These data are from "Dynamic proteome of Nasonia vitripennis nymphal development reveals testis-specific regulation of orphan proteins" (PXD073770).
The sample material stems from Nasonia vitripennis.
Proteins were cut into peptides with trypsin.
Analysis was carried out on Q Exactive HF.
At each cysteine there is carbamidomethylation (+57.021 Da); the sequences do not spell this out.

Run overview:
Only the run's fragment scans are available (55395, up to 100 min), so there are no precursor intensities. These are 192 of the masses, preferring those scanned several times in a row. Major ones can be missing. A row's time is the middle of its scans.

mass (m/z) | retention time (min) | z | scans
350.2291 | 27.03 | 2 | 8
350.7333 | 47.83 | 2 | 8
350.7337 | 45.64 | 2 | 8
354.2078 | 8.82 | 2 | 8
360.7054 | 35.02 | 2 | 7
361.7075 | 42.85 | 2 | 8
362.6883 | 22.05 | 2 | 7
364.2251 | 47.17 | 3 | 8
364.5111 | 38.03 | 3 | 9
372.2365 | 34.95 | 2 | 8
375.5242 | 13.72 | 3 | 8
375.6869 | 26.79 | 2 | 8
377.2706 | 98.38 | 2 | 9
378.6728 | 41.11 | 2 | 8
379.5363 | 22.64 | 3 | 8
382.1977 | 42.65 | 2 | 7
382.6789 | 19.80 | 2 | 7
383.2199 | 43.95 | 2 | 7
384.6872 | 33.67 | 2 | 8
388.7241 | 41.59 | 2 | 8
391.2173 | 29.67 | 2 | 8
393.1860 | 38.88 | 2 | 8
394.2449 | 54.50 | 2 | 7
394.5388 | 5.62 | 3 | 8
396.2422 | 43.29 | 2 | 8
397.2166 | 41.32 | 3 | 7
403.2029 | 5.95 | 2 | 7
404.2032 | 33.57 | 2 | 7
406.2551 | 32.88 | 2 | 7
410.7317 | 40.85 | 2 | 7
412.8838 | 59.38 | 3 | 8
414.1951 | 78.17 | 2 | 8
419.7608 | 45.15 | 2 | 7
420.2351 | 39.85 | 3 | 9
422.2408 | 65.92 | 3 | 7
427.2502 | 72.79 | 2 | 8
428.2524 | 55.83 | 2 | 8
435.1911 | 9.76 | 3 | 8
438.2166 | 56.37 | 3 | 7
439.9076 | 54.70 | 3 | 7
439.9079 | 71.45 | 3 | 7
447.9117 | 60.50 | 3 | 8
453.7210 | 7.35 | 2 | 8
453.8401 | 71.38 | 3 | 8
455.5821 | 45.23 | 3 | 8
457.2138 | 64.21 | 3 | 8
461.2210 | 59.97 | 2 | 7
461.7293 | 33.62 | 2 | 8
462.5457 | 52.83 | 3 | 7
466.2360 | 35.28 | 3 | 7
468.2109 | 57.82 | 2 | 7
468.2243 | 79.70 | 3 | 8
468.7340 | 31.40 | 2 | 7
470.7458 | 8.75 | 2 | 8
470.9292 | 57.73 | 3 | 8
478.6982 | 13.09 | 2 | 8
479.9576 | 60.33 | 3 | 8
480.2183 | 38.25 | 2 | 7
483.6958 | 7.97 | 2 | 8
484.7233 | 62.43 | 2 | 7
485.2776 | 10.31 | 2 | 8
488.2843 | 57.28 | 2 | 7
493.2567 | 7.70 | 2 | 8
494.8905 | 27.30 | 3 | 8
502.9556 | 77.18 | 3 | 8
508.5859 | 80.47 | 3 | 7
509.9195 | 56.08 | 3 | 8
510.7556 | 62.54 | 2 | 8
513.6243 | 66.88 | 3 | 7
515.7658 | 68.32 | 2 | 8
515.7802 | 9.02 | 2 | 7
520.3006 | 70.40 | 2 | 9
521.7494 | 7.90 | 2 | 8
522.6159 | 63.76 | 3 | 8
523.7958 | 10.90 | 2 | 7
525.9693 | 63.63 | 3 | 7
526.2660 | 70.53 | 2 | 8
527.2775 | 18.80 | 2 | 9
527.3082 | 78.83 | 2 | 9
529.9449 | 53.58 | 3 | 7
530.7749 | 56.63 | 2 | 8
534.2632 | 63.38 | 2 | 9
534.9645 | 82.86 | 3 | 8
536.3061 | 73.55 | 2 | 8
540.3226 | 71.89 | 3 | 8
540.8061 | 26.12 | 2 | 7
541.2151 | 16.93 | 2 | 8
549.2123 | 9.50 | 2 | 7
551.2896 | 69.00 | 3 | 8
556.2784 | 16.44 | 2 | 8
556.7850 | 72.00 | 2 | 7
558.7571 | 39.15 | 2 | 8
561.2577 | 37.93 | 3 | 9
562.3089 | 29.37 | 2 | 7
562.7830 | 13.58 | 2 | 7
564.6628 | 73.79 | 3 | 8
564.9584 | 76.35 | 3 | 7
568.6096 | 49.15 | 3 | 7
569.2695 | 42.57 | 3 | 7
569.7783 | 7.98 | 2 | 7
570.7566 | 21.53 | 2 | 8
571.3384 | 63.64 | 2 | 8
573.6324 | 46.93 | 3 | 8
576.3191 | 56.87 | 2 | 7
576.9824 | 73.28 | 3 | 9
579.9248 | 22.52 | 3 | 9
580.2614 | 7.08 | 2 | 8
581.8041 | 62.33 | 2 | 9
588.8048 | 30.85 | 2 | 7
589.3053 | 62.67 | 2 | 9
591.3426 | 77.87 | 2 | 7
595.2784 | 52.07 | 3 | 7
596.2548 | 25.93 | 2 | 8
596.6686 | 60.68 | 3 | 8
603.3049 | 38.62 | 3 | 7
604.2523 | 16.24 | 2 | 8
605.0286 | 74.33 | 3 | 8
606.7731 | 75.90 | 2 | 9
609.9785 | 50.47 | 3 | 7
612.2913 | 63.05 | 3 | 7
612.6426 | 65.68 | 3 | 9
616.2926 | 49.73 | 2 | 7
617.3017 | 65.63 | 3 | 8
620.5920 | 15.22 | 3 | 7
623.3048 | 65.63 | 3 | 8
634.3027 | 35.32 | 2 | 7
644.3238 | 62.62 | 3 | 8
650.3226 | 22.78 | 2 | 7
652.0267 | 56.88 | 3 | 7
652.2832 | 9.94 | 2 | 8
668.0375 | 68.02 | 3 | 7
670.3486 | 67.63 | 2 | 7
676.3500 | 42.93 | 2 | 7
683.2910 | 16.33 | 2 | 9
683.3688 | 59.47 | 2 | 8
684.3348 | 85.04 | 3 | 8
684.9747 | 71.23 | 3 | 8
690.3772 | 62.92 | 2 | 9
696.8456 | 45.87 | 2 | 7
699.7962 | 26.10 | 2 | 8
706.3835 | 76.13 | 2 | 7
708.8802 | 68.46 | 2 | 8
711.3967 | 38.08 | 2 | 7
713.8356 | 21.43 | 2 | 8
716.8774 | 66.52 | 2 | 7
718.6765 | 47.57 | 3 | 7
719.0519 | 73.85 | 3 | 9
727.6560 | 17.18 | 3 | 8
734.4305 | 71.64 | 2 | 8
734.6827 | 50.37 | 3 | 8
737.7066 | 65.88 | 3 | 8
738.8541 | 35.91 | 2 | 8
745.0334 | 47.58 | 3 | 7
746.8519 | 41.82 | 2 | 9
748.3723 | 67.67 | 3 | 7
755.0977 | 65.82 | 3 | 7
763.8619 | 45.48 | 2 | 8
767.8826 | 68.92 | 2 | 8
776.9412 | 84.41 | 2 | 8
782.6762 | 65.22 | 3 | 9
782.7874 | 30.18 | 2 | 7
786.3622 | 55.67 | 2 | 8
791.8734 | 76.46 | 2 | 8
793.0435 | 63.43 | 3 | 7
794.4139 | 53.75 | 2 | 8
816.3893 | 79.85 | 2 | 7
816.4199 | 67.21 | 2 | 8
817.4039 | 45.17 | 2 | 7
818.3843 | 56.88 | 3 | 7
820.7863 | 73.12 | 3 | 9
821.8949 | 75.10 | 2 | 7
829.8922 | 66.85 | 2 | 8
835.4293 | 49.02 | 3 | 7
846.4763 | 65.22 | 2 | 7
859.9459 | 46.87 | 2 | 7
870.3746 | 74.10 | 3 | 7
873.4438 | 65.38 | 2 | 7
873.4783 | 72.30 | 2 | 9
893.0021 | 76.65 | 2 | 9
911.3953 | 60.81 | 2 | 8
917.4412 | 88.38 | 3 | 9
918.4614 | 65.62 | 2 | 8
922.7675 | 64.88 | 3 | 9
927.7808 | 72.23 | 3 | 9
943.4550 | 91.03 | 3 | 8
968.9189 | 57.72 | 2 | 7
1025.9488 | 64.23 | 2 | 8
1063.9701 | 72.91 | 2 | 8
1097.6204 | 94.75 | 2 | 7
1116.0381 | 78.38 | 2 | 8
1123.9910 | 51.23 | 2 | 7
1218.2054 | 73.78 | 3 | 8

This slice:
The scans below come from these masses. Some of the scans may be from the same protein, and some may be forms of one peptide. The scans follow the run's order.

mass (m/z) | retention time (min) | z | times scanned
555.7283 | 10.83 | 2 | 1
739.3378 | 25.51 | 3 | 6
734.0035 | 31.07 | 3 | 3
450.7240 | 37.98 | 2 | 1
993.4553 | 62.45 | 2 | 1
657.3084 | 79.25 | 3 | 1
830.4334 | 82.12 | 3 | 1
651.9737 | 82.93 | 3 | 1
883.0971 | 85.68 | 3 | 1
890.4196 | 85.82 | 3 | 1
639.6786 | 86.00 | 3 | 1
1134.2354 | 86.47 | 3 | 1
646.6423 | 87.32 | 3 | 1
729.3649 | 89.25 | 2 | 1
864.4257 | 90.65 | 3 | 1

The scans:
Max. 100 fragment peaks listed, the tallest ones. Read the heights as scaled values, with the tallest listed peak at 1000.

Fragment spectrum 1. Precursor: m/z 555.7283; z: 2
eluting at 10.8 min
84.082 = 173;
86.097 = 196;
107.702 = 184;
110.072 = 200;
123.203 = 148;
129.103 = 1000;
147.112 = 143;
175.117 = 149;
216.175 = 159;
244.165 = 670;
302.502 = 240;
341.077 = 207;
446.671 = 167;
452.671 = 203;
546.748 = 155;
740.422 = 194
Suggested sequence: unknown

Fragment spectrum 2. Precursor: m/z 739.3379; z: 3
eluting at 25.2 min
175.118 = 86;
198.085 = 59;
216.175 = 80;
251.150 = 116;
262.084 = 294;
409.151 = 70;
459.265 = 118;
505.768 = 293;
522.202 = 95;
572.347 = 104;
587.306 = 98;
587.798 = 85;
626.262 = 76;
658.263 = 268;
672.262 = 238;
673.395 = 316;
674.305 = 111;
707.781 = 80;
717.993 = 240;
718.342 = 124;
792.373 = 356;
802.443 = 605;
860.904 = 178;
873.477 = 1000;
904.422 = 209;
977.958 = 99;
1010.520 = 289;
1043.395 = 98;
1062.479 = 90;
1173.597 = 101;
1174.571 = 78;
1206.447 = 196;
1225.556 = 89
Suggested sequence: M(+15.99)NFSHGSHEYHAETIANVR
Match confidence: very high
Ion assignments:
175.12 y1
459.27 y4
572.35 y5
673.40 y6
802.44 y7
873.48 y8
1010.52 y9
505.77 y9 2+
1173.60 y10
587.31 y10 2+
792.37 y14 2+
860.90 y15 2+
904.42 y16 2+
977.96 y17 2+
262.08 b2
409.15 b3
1043.40 b9
522.20 b9 2+
1206.45 b10
672.26 b11 2+
707.78 b12 2+
198.09 b2-CH4SO
626.26 b6-CH4SO

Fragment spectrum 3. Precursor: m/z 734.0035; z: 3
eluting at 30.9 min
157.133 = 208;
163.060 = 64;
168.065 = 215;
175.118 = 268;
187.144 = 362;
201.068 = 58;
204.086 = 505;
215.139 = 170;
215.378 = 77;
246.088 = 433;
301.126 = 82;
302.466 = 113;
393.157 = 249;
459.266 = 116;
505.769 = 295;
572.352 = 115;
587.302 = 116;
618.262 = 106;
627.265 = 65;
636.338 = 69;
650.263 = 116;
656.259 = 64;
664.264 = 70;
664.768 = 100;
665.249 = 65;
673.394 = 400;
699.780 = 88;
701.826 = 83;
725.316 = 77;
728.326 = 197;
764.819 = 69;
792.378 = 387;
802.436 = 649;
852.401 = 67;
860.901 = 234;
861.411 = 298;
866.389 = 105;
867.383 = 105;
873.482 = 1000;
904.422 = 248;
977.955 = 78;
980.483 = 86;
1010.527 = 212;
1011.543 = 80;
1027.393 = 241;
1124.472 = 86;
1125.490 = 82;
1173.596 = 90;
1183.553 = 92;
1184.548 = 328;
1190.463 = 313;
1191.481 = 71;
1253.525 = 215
Against scan 2, this peptide measures about 16.00 Da lighter. The peaks in common include scan 2's y9, y9 2+, y10, y10 2+, y14 2+, y15 2+, y16 2+ and y17 2+. Shifted by that mass, divided by the ion's charge: scan 2's b2 to 246.09, b3 to 393.16, b9 to 1027.39, b10 to 1190.46, b11 2+ to 664.26.
Suggested sequence: MNFSHGSHEYHAETIANVR
Match confidence: very high
Ion assignments:
175.12 y1
459.27 y4
572.35 y5
673.39 y6
802.44 y7
873.48 y8
1010.53 y9
505.77 y9 2+
1173.60 y10
587.30 y10 2+
792.38 y14 2+
860.90 y15 2+
904.42 y16 2+
977.96 y17 2+
246.09 b2
393.16 b3
1027.39 b9
1190.46 b10
664.26 b11 2+
699.78 b12 2+
852.40 y15-NH3 2+
656.26 b6-H2O
728.33 parent-NH3 3+
187.14 internal-TI-CO
215.14 internal-TI
301.13 internal-YH
664.77 b11 2+ M+1

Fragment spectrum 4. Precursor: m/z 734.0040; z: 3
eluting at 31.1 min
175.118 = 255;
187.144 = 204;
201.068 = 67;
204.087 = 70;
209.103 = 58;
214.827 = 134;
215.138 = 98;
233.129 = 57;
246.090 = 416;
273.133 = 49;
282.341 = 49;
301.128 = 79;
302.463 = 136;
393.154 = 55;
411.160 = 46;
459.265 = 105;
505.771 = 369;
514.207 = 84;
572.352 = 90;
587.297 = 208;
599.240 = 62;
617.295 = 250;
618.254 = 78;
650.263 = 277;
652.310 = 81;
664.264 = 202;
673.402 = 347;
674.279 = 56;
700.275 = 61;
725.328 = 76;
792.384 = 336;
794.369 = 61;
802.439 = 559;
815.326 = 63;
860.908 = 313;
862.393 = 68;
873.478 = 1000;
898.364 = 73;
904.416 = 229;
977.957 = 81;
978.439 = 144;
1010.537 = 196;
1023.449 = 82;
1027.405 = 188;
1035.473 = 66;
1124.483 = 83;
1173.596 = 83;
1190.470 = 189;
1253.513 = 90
Same precursor as scan 3 and at about the same time. The peaks in common include that scan's y9, y9 2+, y10, y10 2+, y14 2+, y15 2+, y16 2+ and y17 2+.
Suggested sequence: MNFSHGSHEYHAETIANVR
Match confidence: very high
Ion assignments:
175.12 y1
459.27 y4
572.35 y5
673.40 y6
802.44 y7
873.48 y8
1010.54 y9
505.77 y9 2+
1173.60 y10
587.30 y10 2+
792.38 y14 2+
860.91 y15 2+
904.42 y16 2+
977.96 y17 2+
652.31 y17 3+
246.09 b2
393.15 b3
674.28 b6
898.36 b8
1027.41 b9
514.21 b9 2+
1190.47 b10
664.26 b11 2+
599.24 b5-H2O
187.14 internal-TI-CO
209.10 internal-HA
215.14 internal-TI
273.13 internal-YH-CO
301.13 internal-YH
411.16 internal-GSHE

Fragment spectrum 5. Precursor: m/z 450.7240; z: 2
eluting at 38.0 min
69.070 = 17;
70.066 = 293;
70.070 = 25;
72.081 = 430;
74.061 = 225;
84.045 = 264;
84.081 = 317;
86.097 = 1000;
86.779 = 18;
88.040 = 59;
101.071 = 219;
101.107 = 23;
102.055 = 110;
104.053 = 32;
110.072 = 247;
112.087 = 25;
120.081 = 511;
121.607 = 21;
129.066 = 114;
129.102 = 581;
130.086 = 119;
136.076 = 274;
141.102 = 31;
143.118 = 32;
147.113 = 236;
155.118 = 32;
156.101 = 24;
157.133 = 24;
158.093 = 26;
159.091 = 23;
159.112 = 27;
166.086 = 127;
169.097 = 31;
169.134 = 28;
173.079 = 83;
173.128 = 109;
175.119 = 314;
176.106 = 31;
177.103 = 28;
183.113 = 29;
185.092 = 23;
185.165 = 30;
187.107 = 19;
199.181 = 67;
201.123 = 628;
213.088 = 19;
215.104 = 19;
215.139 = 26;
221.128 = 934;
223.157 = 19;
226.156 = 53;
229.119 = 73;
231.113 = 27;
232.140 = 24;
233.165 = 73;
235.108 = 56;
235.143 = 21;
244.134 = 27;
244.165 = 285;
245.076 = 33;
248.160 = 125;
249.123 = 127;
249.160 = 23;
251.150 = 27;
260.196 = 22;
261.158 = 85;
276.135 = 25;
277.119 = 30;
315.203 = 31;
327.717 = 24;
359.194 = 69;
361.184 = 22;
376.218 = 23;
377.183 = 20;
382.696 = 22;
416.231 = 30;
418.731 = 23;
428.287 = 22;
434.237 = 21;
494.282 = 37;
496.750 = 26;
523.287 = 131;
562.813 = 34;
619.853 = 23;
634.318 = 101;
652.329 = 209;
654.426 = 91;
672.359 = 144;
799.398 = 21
Suggested sequence: TFEFQTK
Match confidence: high
Ion assignments:
147.11 y1
248.16 y2
376.22 y3
523.29 y4
652.33 y5
799.40 y6
249.12 b2
129.10 y1-H2O
130.09 y1-NH3
359.19 y3-NH3
634.32 y5-H2O
231.11 b2-H2O
74.06 a1
221.13 a2
377.18 internal-FQT
84.05 immonium E-H2O
84.08 immonium K-NH3
101.07 immonium Q
101.11 immonium K
102.06 immonium E
120.08 immonium F

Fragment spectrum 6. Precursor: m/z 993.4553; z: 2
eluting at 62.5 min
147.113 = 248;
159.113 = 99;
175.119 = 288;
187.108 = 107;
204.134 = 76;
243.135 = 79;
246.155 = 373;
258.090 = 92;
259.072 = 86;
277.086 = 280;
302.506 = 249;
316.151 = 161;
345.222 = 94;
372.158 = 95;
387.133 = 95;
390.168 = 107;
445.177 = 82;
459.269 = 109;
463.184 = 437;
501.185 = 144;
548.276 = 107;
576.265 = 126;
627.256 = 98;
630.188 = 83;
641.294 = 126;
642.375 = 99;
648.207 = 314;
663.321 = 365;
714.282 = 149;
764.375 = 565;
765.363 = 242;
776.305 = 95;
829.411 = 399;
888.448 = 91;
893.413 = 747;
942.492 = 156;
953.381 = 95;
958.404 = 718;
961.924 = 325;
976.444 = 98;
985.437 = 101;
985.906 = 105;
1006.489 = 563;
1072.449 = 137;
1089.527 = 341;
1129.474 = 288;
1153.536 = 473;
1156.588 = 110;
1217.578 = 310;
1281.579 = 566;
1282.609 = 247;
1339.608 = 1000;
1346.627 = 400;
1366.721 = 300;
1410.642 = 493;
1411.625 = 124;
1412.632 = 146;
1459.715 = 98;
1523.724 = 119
Suggested sequence: SVEM(+15.99)LEQM(+31.99)IETGMNVAR
Match confidence: low
Also possible: SVEM(+15.99)LEQMIETGM(+31.99)NVAR (very low)
The fragments leave the site open.
Ion assignments under the best match:
175.12 y1
246.16 y2
345.22 y3
459.27 y4
1153.54 y10
1281.58 y11
641.29 y11 2+
1410.64 y12
1523.72 y13
187.11 b2
316.15 b3
463.18 b4
576.27 b5
445.18 b4-H2O
159.11 a2
548.28 a5
372.16 internal-EM(+15.99)L-H2O
390.17 internal-EM(+15.99)L

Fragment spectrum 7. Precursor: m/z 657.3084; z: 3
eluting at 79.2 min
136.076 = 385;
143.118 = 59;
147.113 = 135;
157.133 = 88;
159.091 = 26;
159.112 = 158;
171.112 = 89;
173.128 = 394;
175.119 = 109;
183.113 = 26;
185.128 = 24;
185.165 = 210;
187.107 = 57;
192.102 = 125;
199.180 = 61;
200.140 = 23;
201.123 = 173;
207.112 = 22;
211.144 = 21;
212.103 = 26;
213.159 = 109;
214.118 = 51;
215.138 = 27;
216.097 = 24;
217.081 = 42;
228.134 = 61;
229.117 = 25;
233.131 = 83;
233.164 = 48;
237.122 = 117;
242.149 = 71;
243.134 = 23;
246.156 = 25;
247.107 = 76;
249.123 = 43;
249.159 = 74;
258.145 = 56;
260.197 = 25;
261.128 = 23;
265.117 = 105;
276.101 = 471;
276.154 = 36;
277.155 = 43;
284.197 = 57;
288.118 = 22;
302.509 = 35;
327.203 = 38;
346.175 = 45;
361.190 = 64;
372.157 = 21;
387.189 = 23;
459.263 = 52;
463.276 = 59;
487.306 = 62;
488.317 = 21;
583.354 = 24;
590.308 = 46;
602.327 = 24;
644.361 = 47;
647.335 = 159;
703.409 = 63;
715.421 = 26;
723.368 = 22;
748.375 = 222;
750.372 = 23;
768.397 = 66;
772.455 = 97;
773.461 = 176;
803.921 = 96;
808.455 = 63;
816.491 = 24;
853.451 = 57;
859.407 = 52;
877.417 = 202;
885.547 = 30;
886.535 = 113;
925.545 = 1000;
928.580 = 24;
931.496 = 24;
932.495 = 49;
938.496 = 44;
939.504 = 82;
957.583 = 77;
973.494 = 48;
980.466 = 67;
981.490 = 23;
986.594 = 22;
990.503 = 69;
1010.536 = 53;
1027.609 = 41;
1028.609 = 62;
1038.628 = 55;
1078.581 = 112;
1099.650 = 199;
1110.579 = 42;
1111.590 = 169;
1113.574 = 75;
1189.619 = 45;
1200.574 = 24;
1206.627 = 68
Suggested sequence: SVEM(+15.99)LEQM(+15.99)IETGMNVAR
Match confidence: high
Ion assignments:
175.12 y1
246.16 y2
459.26 y4
590.31 y5
647.34 y6
748.38 y7
877.42 y8
990.50 y9
187.11 b2
859.41 y8-H2O
159.11 a2

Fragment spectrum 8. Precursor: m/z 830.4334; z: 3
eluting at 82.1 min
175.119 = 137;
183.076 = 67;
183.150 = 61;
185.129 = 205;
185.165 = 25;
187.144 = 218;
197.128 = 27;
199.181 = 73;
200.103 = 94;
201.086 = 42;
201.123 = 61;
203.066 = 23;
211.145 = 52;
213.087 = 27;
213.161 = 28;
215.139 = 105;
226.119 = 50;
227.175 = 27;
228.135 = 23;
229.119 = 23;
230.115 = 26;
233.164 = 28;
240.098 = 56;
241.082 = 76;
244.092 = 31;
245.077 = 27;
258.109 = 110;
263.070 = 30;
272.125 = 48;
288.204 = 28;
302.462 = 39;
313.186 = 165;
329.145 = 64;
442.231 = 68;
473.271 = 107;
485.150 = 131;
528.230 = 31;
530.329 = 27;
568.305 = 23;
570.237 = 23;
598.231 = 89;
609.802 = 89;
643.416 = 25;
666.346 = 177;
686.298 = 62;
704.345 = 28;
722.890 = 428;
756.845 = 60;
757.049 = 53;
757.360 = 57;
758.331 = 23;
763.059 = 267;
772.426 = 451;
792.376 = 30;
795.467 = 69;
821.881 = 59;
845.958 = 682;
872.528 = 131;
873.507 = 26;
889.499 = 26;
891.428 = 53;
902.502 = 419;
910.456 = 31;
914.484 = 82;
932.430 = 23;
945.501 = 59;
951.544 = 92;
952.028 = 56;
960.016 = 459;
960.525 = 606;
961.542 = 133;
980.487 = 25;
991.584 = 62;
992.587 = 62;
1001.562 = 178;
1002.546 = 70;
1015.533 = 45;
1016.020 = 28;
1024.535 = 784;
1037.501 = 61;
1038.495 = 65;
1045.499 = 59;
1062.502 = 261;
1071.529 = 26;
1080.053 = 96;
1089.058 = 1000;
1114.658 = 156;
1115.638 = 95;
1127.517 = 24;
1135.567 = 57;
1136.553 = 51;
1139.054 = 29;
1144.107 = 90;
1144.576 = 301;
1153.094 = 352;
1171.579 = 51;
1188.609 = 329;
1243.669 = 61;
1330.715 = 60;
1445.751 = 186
Suggested sequence: IAQEEDLFVILRPGPYICAER
Match confidence: moderate
Also possible: LAQEEDLFVLLRPGPYICAER (very low)
I/L variants: identical fragment masses.
Ion assignments under the best match:
175.12 y1
1062.50 y9
609.80 y10 2+
666.35 y11 2+
722.89 y12 2+
772.43 y13 2+
845.96 y14 2+
902.50 y15 2+
960.02 y16 2+
1024.54 y17 2+
1089.06 y18 2+
1153.09 y19 2+
1188.61 y20 2+
185.13 b2
313.19 b3
442.23 b4
686.30 b6
1015.53 y17-H2O 2+
1016.02 y17-NH3 2+
1080.05 y18-H2O 2+
1144.58 y19-NH3 2+
183.08 internal-AE-H2O
185.17 internal-VI-CO
199.18 internal-IL-CO
200.10 internal-AQ
201.09 internal-AE
201.12 internal-DL-CO
213.16 internal-VI
227.18 internal-IL
229.12 internal-DL
230.12 internal-QE-CO
240.10 internal-QE-H2O
245.08 internal-ED
258.11 internal-QE
329.15 internal-AQE
960.53 y16 2+ M+1

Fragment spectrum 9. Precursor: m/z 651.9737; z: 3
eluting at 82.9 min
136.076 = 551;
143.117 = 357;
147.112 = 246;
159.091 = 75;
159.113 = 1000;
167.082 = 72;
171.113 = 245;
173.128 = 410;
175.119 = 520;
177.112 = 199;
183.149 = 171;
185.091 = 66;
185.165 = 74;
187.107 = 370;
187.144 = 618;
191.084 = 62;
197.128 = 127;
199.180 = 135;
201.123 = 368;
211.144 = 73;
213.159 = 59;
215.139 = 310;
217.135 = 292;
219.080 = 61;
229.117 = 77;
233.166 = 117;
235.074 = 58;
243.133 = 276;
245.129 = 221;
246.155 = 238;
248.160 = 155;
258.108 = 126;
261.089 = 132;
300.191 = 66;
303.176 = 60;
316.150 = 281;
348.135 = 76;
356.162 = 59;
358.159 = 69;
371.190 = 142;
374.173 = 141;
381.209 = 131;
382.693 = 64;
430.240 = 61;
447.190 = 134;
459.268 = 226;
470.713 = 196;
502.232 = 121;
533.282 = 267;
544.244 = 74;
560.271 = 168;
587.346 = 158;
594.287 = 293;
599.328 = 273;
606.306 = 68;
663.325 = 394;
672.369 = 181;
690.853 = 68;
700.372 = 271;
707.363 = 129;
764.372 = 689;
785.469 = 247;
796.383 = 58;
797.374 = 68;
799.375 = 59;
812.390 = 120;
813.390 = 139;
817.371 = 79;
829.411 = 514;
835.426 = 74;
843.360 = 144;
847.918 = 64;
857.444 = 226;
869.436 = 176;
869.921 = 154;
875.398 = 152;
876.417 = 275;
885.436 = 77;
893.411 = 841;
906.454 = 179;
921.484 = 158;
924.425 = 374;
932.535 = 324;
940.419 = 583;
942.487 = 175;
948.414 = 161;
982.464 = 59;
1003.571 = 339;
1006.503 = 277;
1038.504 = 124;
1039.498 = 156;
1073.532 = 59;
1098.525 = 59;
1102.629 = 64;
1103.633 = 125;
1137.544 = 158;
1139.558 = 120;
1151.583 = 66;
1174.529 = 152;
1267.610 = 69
Compared with scan 7, the neutral mass is about 16.00 Da lighter. Shared peaks include scan 7's b2, y1, y2 and y4.
Suggested sequence: SVEMLEQMIETGM(+15.99)NVAR
Match confidence: very high
Ion assignments:
175.12 y1
246.16 y2
459.27 y4
606.31 y5
663.33 y6
764.37 y7
382.69 y7 2+
893.41 y8
1006.50 y9
1137.54 y10
187.11 b2
316.15 b3
447.19 b4
560.27 b5
817.37 b7
948.41 b8
599.33 y6-CH4SO
700.37 y7-CH4SO
374.17 y7-NH3 2+
829.41 y8-CH4SO
875.40 y8-H2O
799.38 b7-H2O
159.11 a2
371.19 internal-LEQ
502.23 internal-MLEQ

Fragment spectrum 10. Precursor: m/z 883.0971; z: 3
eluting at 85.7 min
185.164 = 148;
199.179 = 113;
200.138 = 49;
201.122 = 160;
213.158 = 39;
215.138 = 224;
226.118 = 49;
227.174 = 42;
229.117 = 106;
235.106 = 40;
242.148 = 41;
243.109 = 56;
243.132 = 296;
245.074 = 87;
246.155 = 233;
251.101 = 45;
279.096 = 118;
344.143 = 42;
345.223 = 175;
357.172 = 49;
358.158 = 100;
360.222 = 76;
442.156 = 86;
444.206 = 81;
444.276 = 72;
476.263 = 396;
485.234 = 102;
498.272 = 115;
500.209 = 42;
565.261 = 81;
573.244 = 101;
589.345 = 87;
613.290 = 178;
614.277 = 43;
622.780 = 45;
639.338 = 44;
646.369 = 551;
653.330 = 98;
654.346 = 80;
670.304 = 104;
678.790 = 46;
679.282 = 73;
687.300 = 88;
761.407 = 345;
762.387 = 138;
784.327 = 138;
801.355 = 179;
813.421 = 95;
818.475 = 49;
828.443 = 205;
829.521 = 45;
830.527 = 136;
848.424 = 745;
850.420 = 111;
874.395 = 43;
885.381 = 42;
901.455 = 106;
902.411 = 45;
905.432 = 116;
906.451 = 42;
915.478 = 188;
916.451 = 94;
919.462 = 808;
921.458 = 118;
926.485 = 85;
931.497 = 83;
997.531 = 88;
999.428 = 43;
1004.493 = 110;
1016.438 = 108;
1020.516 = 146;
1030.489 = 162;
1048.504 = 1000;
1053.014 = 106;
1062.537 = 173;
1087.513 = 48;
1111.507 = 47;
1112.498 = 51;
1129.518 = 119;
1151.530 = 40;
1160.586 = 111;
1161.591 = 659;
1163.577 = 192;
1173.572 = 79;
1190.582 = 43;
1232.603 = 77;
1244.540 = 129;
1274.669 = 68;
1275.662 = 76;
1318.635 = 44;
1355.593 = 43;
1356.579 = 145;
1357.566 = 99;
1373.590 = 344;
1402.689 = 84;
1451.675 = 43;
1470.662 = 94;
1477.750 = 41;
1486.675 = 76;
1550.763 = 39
Suggested sequence: IENQQGMTNLDEIIEASDGIMVAR
Match confidence: very high
Ion assignments:
246.16 y2
345.22 y3
476.26 y4
589.35 y5
646.37 y6
848.42 y8
919.46 y9
1048.50 y10
1161.59 y11
1274.67 y12
243.13 b2
357.17 b3
485.23 b4
613.29 b5
670.30 b6
801.36 b7
1016.44 b9
1129.52 b10
1244.54 b11
1373.59 b12
1486.68 b13
901.46 y9-H2O
1030.49 y10-H2O
784.33 b7-NH3
885.38 b8-NH3
1111.51 b10-H2O
1112.50 b10-NH3
1355.59 b12-H2O
1356.58 b12-NH3
215.14 a2
199.18 internal-II-CO
201.12 internal-LD-CO
227.17 internal-II
229.12 internal-LD
243.11 internal-NQ
245.07 internal-DE
358.16 internal-LDE
444.21 internal-TNLD
500.21 internal-ENQQ
1275.66 y12 M+1

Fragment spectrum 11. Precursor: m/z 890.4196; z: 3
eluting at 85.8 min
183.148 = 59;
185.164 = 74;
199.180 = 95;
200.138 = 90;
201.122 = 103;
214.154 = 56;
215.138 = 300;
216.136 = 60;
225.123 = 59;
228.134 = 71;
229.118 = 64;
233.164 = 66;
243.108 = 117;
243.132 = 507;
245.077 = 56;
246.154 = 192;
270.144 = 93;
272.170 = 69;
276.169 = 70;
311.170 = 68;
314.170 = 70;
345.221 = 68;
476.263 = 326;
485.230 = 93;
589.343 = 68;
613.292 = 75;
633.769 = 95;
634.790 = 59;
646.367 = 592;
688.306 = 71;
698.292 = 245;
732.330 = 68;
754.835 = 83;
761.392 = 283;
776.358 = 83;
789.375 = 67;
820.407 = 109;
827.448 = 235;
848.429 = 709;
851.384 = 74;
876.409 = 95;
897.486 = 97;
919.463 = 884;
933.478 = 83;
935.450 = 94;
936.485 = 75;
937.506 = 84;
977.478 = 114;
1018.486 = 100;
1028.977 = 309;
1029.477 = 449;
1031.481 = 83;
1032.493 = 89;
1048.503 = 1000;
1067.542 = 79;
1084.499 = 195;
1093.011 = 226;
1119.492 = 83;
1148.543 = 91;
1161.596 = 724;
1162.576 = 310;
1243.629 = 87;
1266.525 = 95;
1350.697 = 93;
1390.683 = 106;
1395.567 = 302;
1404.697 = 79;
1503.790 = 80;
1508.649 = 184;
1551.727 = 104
Relative to scan 10, this peptide measures about 21.97 Da heavier. The peaks in common include scan 10's y3, y4, y5, y6, y8, y9, y10 and y11. Shifted by that mass: scan 10's b11 to 1266.53, b12 to 1395.57, b13 to 1508.65.
Suggested sequence: IENQQGMTNLDEIIEASDGIMVAR with a sodium ion in place of a proton (+21.982 Da) (unlocalised)
Match confidence: high
Ion assignments:
246.15 y2
345.22 y3
476.26 y4
589.34 y5
646.37 y6
761.39 y7
848.43 y8
919.46 y9
1048.50 y10
1161.60 y11
1028.98 y19 2+
1093.01 y20 2+
243.13 b2
485.23 b4
613.29 b5
1266.53 b11
1395.57 b12
1508.65 b13
1031.48 y10-NH3
1084.50 y20-NH3 2+
1148.54 y21-NH3 2+
225.12 b2-H2O
215.14 a2
200.14 internal-NL-CO
228.13 internal-NL
243.11 internal-NQ
314.17 internal-IEA
1029.48 y19 2+ M+1
1032.49 y10-NH3 M+1

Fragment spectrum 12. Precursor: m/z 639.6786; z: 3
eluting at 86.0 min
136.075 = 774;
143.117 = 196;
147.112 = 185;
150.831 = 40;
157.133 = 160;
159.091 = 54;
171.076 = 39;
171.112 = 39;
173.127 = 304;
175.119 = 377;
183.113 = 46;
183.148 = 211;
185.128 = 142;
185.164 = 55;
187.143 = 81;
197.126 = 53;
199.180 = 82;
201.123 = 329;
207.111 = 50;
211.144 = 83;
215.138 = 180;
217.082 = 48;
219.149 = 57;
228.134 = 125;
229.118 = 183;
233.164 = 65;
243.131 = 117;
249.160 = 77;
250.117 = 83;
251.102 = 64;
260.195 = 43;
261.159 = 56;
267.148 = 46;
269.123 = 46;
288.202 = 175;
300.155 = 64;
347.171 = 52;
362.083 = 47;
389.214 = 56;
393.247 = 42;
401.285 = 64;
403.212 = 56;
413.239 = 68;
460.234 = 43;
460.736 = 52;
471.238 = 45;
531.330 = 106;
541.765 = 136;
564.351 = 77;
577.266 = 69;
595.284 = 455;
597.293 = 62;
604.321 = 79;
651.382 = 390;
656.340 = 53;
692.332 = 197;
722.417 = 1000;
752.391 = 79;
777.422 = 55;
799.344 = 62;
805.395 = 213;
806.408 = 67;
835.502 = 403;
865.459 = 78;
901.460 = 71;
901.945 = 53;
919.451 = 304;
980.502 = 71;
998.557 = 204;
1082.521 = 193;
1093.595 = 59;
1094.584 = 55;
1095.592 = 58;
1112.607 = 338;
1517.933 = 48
Suggested sequence: ERPPDPINYLASYLLR
Match confidence: very high
Ion assignments:
175.12 y1
288.20 y2
401.29 y3
564.35 y4
651.38 y5
722.42 y6
835.50 y7
998.56 y8
1112.61 y9
595.28 b5
692.33 b6
403.21 b7 2+
919.45 b8
460.23 b8 2+
1082.52 b9
541.77 b9 2+
269.12 b2-NH3
577.27 b5-H2O
806.41 b14-H2O 2+
157.13 internal-LA-CO
183.15 internal-PI-CO
185.13 internal-LA
211.14 internal-PI
228.13 internal-IN
251.10 internal-SY
136.08 immonium Y

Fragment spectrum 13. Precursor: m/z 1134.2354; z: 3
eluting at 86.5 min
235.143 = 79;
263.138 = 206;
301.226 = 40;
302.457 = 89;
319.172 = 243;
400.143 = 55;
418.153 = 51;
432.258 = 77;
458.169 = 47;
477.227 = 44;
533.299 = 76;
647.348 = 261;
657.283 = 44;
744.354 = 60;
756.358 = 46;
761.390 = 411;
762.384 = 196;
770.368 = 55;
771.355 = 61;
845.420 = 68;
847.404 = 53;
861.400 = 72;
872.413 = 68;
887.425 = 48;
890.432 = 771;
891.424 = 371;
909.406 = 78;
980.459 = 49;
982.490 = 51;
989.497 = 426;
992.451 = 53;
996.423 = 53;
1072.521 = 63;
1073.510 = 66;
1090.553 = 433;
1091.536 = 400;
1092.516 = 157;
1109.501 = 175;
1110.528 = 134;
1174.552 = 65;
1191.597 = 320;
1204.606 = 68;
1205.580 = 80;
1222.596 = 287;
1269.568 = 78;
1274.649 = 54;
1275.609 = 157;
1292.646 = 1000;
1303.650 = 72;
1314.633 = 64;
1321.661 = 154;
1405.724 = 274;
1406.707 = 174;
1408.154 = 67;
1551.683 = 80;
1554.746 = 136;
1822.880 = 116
Suggested sequence: VYVDDGLM(+15.99)SLIVTGVSDNTITTTVENGGTLGSR
Match confidence: very high
Ion assignments:
319.17 y3
432.26 y4
533.30 y5
647.35 y7
761.39 y8
890.43 y9
989.50 y10
1090.55 y11
1191.60 y12
1292.65 y13
1405.72 y14
1822.88 y18
263.14 b2
477.23 b4
909.41 b8
996.42 b9
1109.50 b10
1222.60 b11
1321.66 b12
872.41 y9-H2O
1072.52 y11-H2O
1073.51 y11-NH3
1174.55 y12-NH3
1274.65 y13-H2O
1275.61 y13-NH3
744.35 b7-H2O
1204.61 b11-H2O
1303.65 b12-H2O
235.14 a2
418.15 internal-SDNT

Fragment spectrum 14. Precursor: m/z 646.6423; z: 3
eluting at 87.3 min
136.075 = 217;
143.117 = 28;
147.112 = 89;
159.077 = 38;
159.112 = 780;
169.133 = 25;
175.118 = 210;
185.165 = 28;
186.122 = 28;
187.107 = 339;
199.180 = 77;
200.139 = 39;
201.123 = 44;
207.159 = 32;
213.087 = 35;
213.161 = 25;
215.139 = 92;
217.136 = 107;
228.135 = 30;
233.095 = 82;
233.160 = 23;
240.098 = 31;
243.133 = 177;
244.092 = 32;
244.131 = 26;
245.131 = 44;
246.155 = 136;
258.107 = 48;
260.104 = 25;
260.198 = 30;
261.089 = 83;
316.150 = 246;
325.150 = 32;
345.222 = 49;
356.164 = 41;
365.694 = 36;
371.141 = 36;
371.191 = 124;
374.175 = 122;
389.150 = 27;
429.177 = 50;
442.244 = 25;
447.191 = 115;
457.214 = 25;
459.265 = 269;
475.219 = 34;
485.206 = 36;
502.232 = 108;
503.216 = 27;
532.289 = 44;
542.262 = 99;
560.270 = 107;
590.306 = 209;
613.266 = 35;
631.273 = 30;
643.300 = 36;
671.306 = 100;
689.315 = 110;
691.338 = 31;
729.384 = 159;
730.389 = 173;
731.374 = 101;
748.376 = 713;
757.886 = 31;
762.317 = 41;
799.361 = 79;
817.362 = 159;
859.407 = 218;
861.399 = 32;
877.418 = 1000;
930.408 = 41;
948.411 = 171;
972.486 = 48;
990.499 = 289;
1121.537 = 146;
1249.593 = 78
Against scan 9, the neutral mass is about 15.99 Da lighter. Recurring here: scan 9's b2, b3, b4, b5, b8, y1, y2 and y4. Shifted by that mass: that scan's y5 to 590.31, y7 to 748.38, y8 to 877.42, y9 to 990.50, y10 to 1121.54.
Suggested sequence: SVEMLEQMIETGMNVAR
Match confidence: very high
Ion assignments:
175.12 y1
246.16 y2
345.22 y3
459.27 y4
590.31 y5
748.38 y7
877.42 y8
990.50 y9
1121.54 y10
1249.59 y11
187.11 b2
316.15 b3
447.19 b4
560.27 b5
689.32 b6
948.41 b8
442.24 y4-NH3
859.41 y8-H2O
972.49 y9-H2O
429.18 b4-H2O
542.26 b5-H2O
671.31 b6-H2O
799.36 b7-H2O
930.41 b8-H2O
159.11 a2
159.08 internal-TG
215.14 internal-LE-CO
217.14 internal-ML-CO
233.10 internal-EM-CO
240.10 internal-EQ-H2O
243.13 internal-LE
245.13 internal-ML
258.11 internal-EQ
260.10 internal-QM
261.09 internal-EM
356.16 internal-EML-H2O
371.19 internal-LEQ
374.18 internal-EML
389.15 internal-EQM
475.22 internal-MIET
502.23 internal-MLEQ
503.22 internal-EMLE

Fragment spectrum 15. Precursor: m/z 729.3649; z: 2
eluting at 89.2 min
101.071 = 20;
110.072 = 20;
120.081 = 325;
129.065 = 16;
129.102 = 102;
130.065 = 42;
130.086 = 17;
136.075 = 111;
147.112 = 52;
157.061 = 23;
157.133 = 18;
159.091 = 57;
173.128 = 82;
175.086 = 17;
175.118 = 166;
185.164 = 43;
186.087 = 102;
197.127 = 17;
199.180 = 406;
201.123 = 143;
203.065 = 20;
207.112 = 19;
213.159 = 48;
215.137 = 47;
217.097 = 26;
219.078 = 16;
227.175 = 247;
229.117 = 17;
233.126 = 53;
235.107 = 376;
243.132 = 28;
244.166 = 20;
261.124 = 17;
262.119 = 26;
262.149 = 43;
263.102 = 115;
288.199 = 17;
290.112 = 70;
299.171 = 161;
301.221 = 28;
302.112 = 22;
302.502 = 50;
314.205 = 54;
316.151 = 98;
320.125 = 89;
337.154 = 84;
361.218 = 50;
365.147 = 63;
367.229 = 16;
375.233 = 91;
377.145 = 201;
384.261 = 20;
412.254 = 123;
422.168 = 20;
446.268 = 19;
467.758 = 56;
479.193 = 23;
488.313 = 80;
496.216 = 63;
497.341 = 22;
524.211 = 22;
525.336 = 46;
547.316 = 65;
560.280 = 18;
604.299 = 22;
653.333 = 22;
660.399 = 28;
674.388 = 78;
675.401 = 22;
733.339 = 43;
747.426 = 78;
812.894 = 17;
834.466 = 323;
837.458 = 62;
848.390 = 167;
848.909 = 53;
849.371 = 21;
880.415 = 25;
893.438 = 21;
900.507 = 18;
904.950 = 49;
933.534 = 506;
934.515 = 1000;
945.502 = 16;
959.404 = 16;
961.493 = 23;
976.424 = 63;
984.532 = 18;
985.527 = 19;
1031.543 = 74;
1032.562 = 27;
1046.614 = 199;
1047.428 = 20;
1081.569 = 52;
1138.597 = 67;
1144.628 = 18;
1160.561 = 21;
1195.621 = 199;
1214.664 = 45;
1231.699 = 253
Suggested sequence: DFGGFPYWLLSR
Match confidence: very high
Ion assignments:
175.12 y1
262.15 y2
375.23 y3
488.31 y4
674.39 y5
837.46 y6
934.52 y7
467.76 y7 2+
1081.57 y8
1138.60 y9
1195.62 y10
263.10 b2
320.13 b3
377.15 b4
524.21 b5
302.11 b3-H2O
235.11 a2
496.22 a5
262.12 internal-FGG
314.21 internal-LLS
560.28 internal-PYWL
120.08 immonium F
136.08 immonium Y
159.09 immonium W
Likely co-fragmented peptide: LIGQIVSSITASLR [z=2] - b2 227.18, y2 288.20, b4 412.25, y4 446.27, b5 525.34, y5 547.32, y6 660.40, y8 834.47, y9 933.53, y10 1046.61, y12 1231.70

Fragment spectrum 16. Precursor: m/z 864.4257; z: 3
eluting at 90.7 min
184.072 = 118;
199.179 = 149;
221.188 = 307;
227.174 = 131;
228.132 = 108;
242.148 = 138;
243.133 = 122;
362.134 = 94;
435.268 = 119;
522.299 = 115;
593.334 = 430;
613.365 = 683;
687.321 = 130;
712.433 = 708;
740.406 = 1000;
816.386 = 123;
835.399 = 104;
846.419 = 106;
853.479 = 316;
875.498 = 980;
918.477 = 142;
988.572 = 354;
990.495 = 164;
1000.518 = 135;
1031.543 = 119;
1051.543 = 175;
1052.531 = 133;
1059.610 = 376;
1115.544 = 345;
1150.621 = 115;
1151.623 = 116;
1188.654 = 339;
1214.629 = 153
Suggested sequence: DKSDLQFGVEQEVDM(+15.99)IFASFIR via the M+1 peak
Match confidence: high
Ion assignments:
435.27 y3
522.30 y4
593.33 y5
740.41 y6
853.48 y7
1000.52 y8
1115.54 y9
1214.63 y10
687.32 b6
990.50 b9
1051.54 y9-CH4SO
1150.62 y10-CH4SO
816.39 b7-H2O
362.13 internal-VDM(+15.99)
1151.62 y10-CH4SO M+1

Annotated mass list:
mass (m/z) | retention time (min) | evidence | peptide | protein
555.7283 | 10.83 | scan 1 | unknown | -
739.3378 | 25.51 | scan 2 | M(+15.99)NFSHGSHEYHAETIANVR | Pyruvate kinase (A0A7M7G204)
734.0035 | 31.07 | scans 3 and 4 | MNFSHGSHEYHAETIANVR | Pyruvate kinase (A0A7M7G204)
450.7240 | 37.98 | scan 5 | TFEFQTK | Beta-galactosidase (A0A7M7G3V4)
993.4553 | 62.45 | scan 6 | SVEM(+15.99)LEQM(+31.99)IETGMNVAR (site uncertain) | Pyruvate kinase (A0A7M7G204)
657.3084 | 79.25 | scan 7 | SVEM(+15.99)LEQM(+15.99)IETGMNVAR | Pyruvate kinase (A0A7M7G204)
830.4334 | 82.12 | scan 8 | IAQEEDLFVILRPGPYICAER (I or L uncertain) | Beta-galactosidase (A0A7M7G3V4)
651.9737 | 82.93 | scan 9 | SVEMLEQMIETGM(+15.99)NVAR | Pyruvate kinase (A0A7M7G204)
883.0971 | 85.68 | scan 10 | IENQQGMTNLDEIIEASDGIMVAR | Pyruvate kinase (A0A7M7G204)
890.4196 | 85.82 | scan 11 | IENQQGMTNLDEIIEASDGIMVAR, carrying a sodium ion in place of a proton (+21.982 Da) at an undetermined site | Pyruvate kinase (A0A7M7G204)
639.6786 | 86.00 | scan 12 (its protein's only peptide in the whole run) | ERPPDPINYLASYLLR | Dpy-30-like protein (A0A7M7QZ70) (rests on one peptide)
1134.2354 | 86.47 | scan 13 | VYVDDGLM(+15.99)SLIVTGVSDNTITTTVENGGTLGSR | Pyruvate kinase (A0A7M7G204)
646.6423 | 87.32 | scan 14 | SVEMLEQMIETGMNVAR | Pyruvate kinase (A0A7M7G204)
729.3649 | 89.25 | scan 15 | DFGGFPYWLLSR | Beta-galactosidase (A0A7M7G3V4)
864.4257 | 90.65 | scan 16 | DKSDLQFGVEQEVDM(+15.99)IFASFIR via the M+1 peak | Pyruvate kinase (A0A7M7G204)

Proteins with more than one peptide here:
- Scans 2, 3, 4, 6, 7, 9, 10, 11, 13, 14 and 16: 5 peptides of Pyruvate kinase (A0A7M7G204). These scans cover residues 105-140, 222-254, 273-294 and 319-342 of its 579 residues.
- Scans 5, 8 and 15: 3 peptides of Beta-galactosidase (100119373, A0A7M7G3V4). These scans cover residues 109-141 and 617-623 of its 629 residues.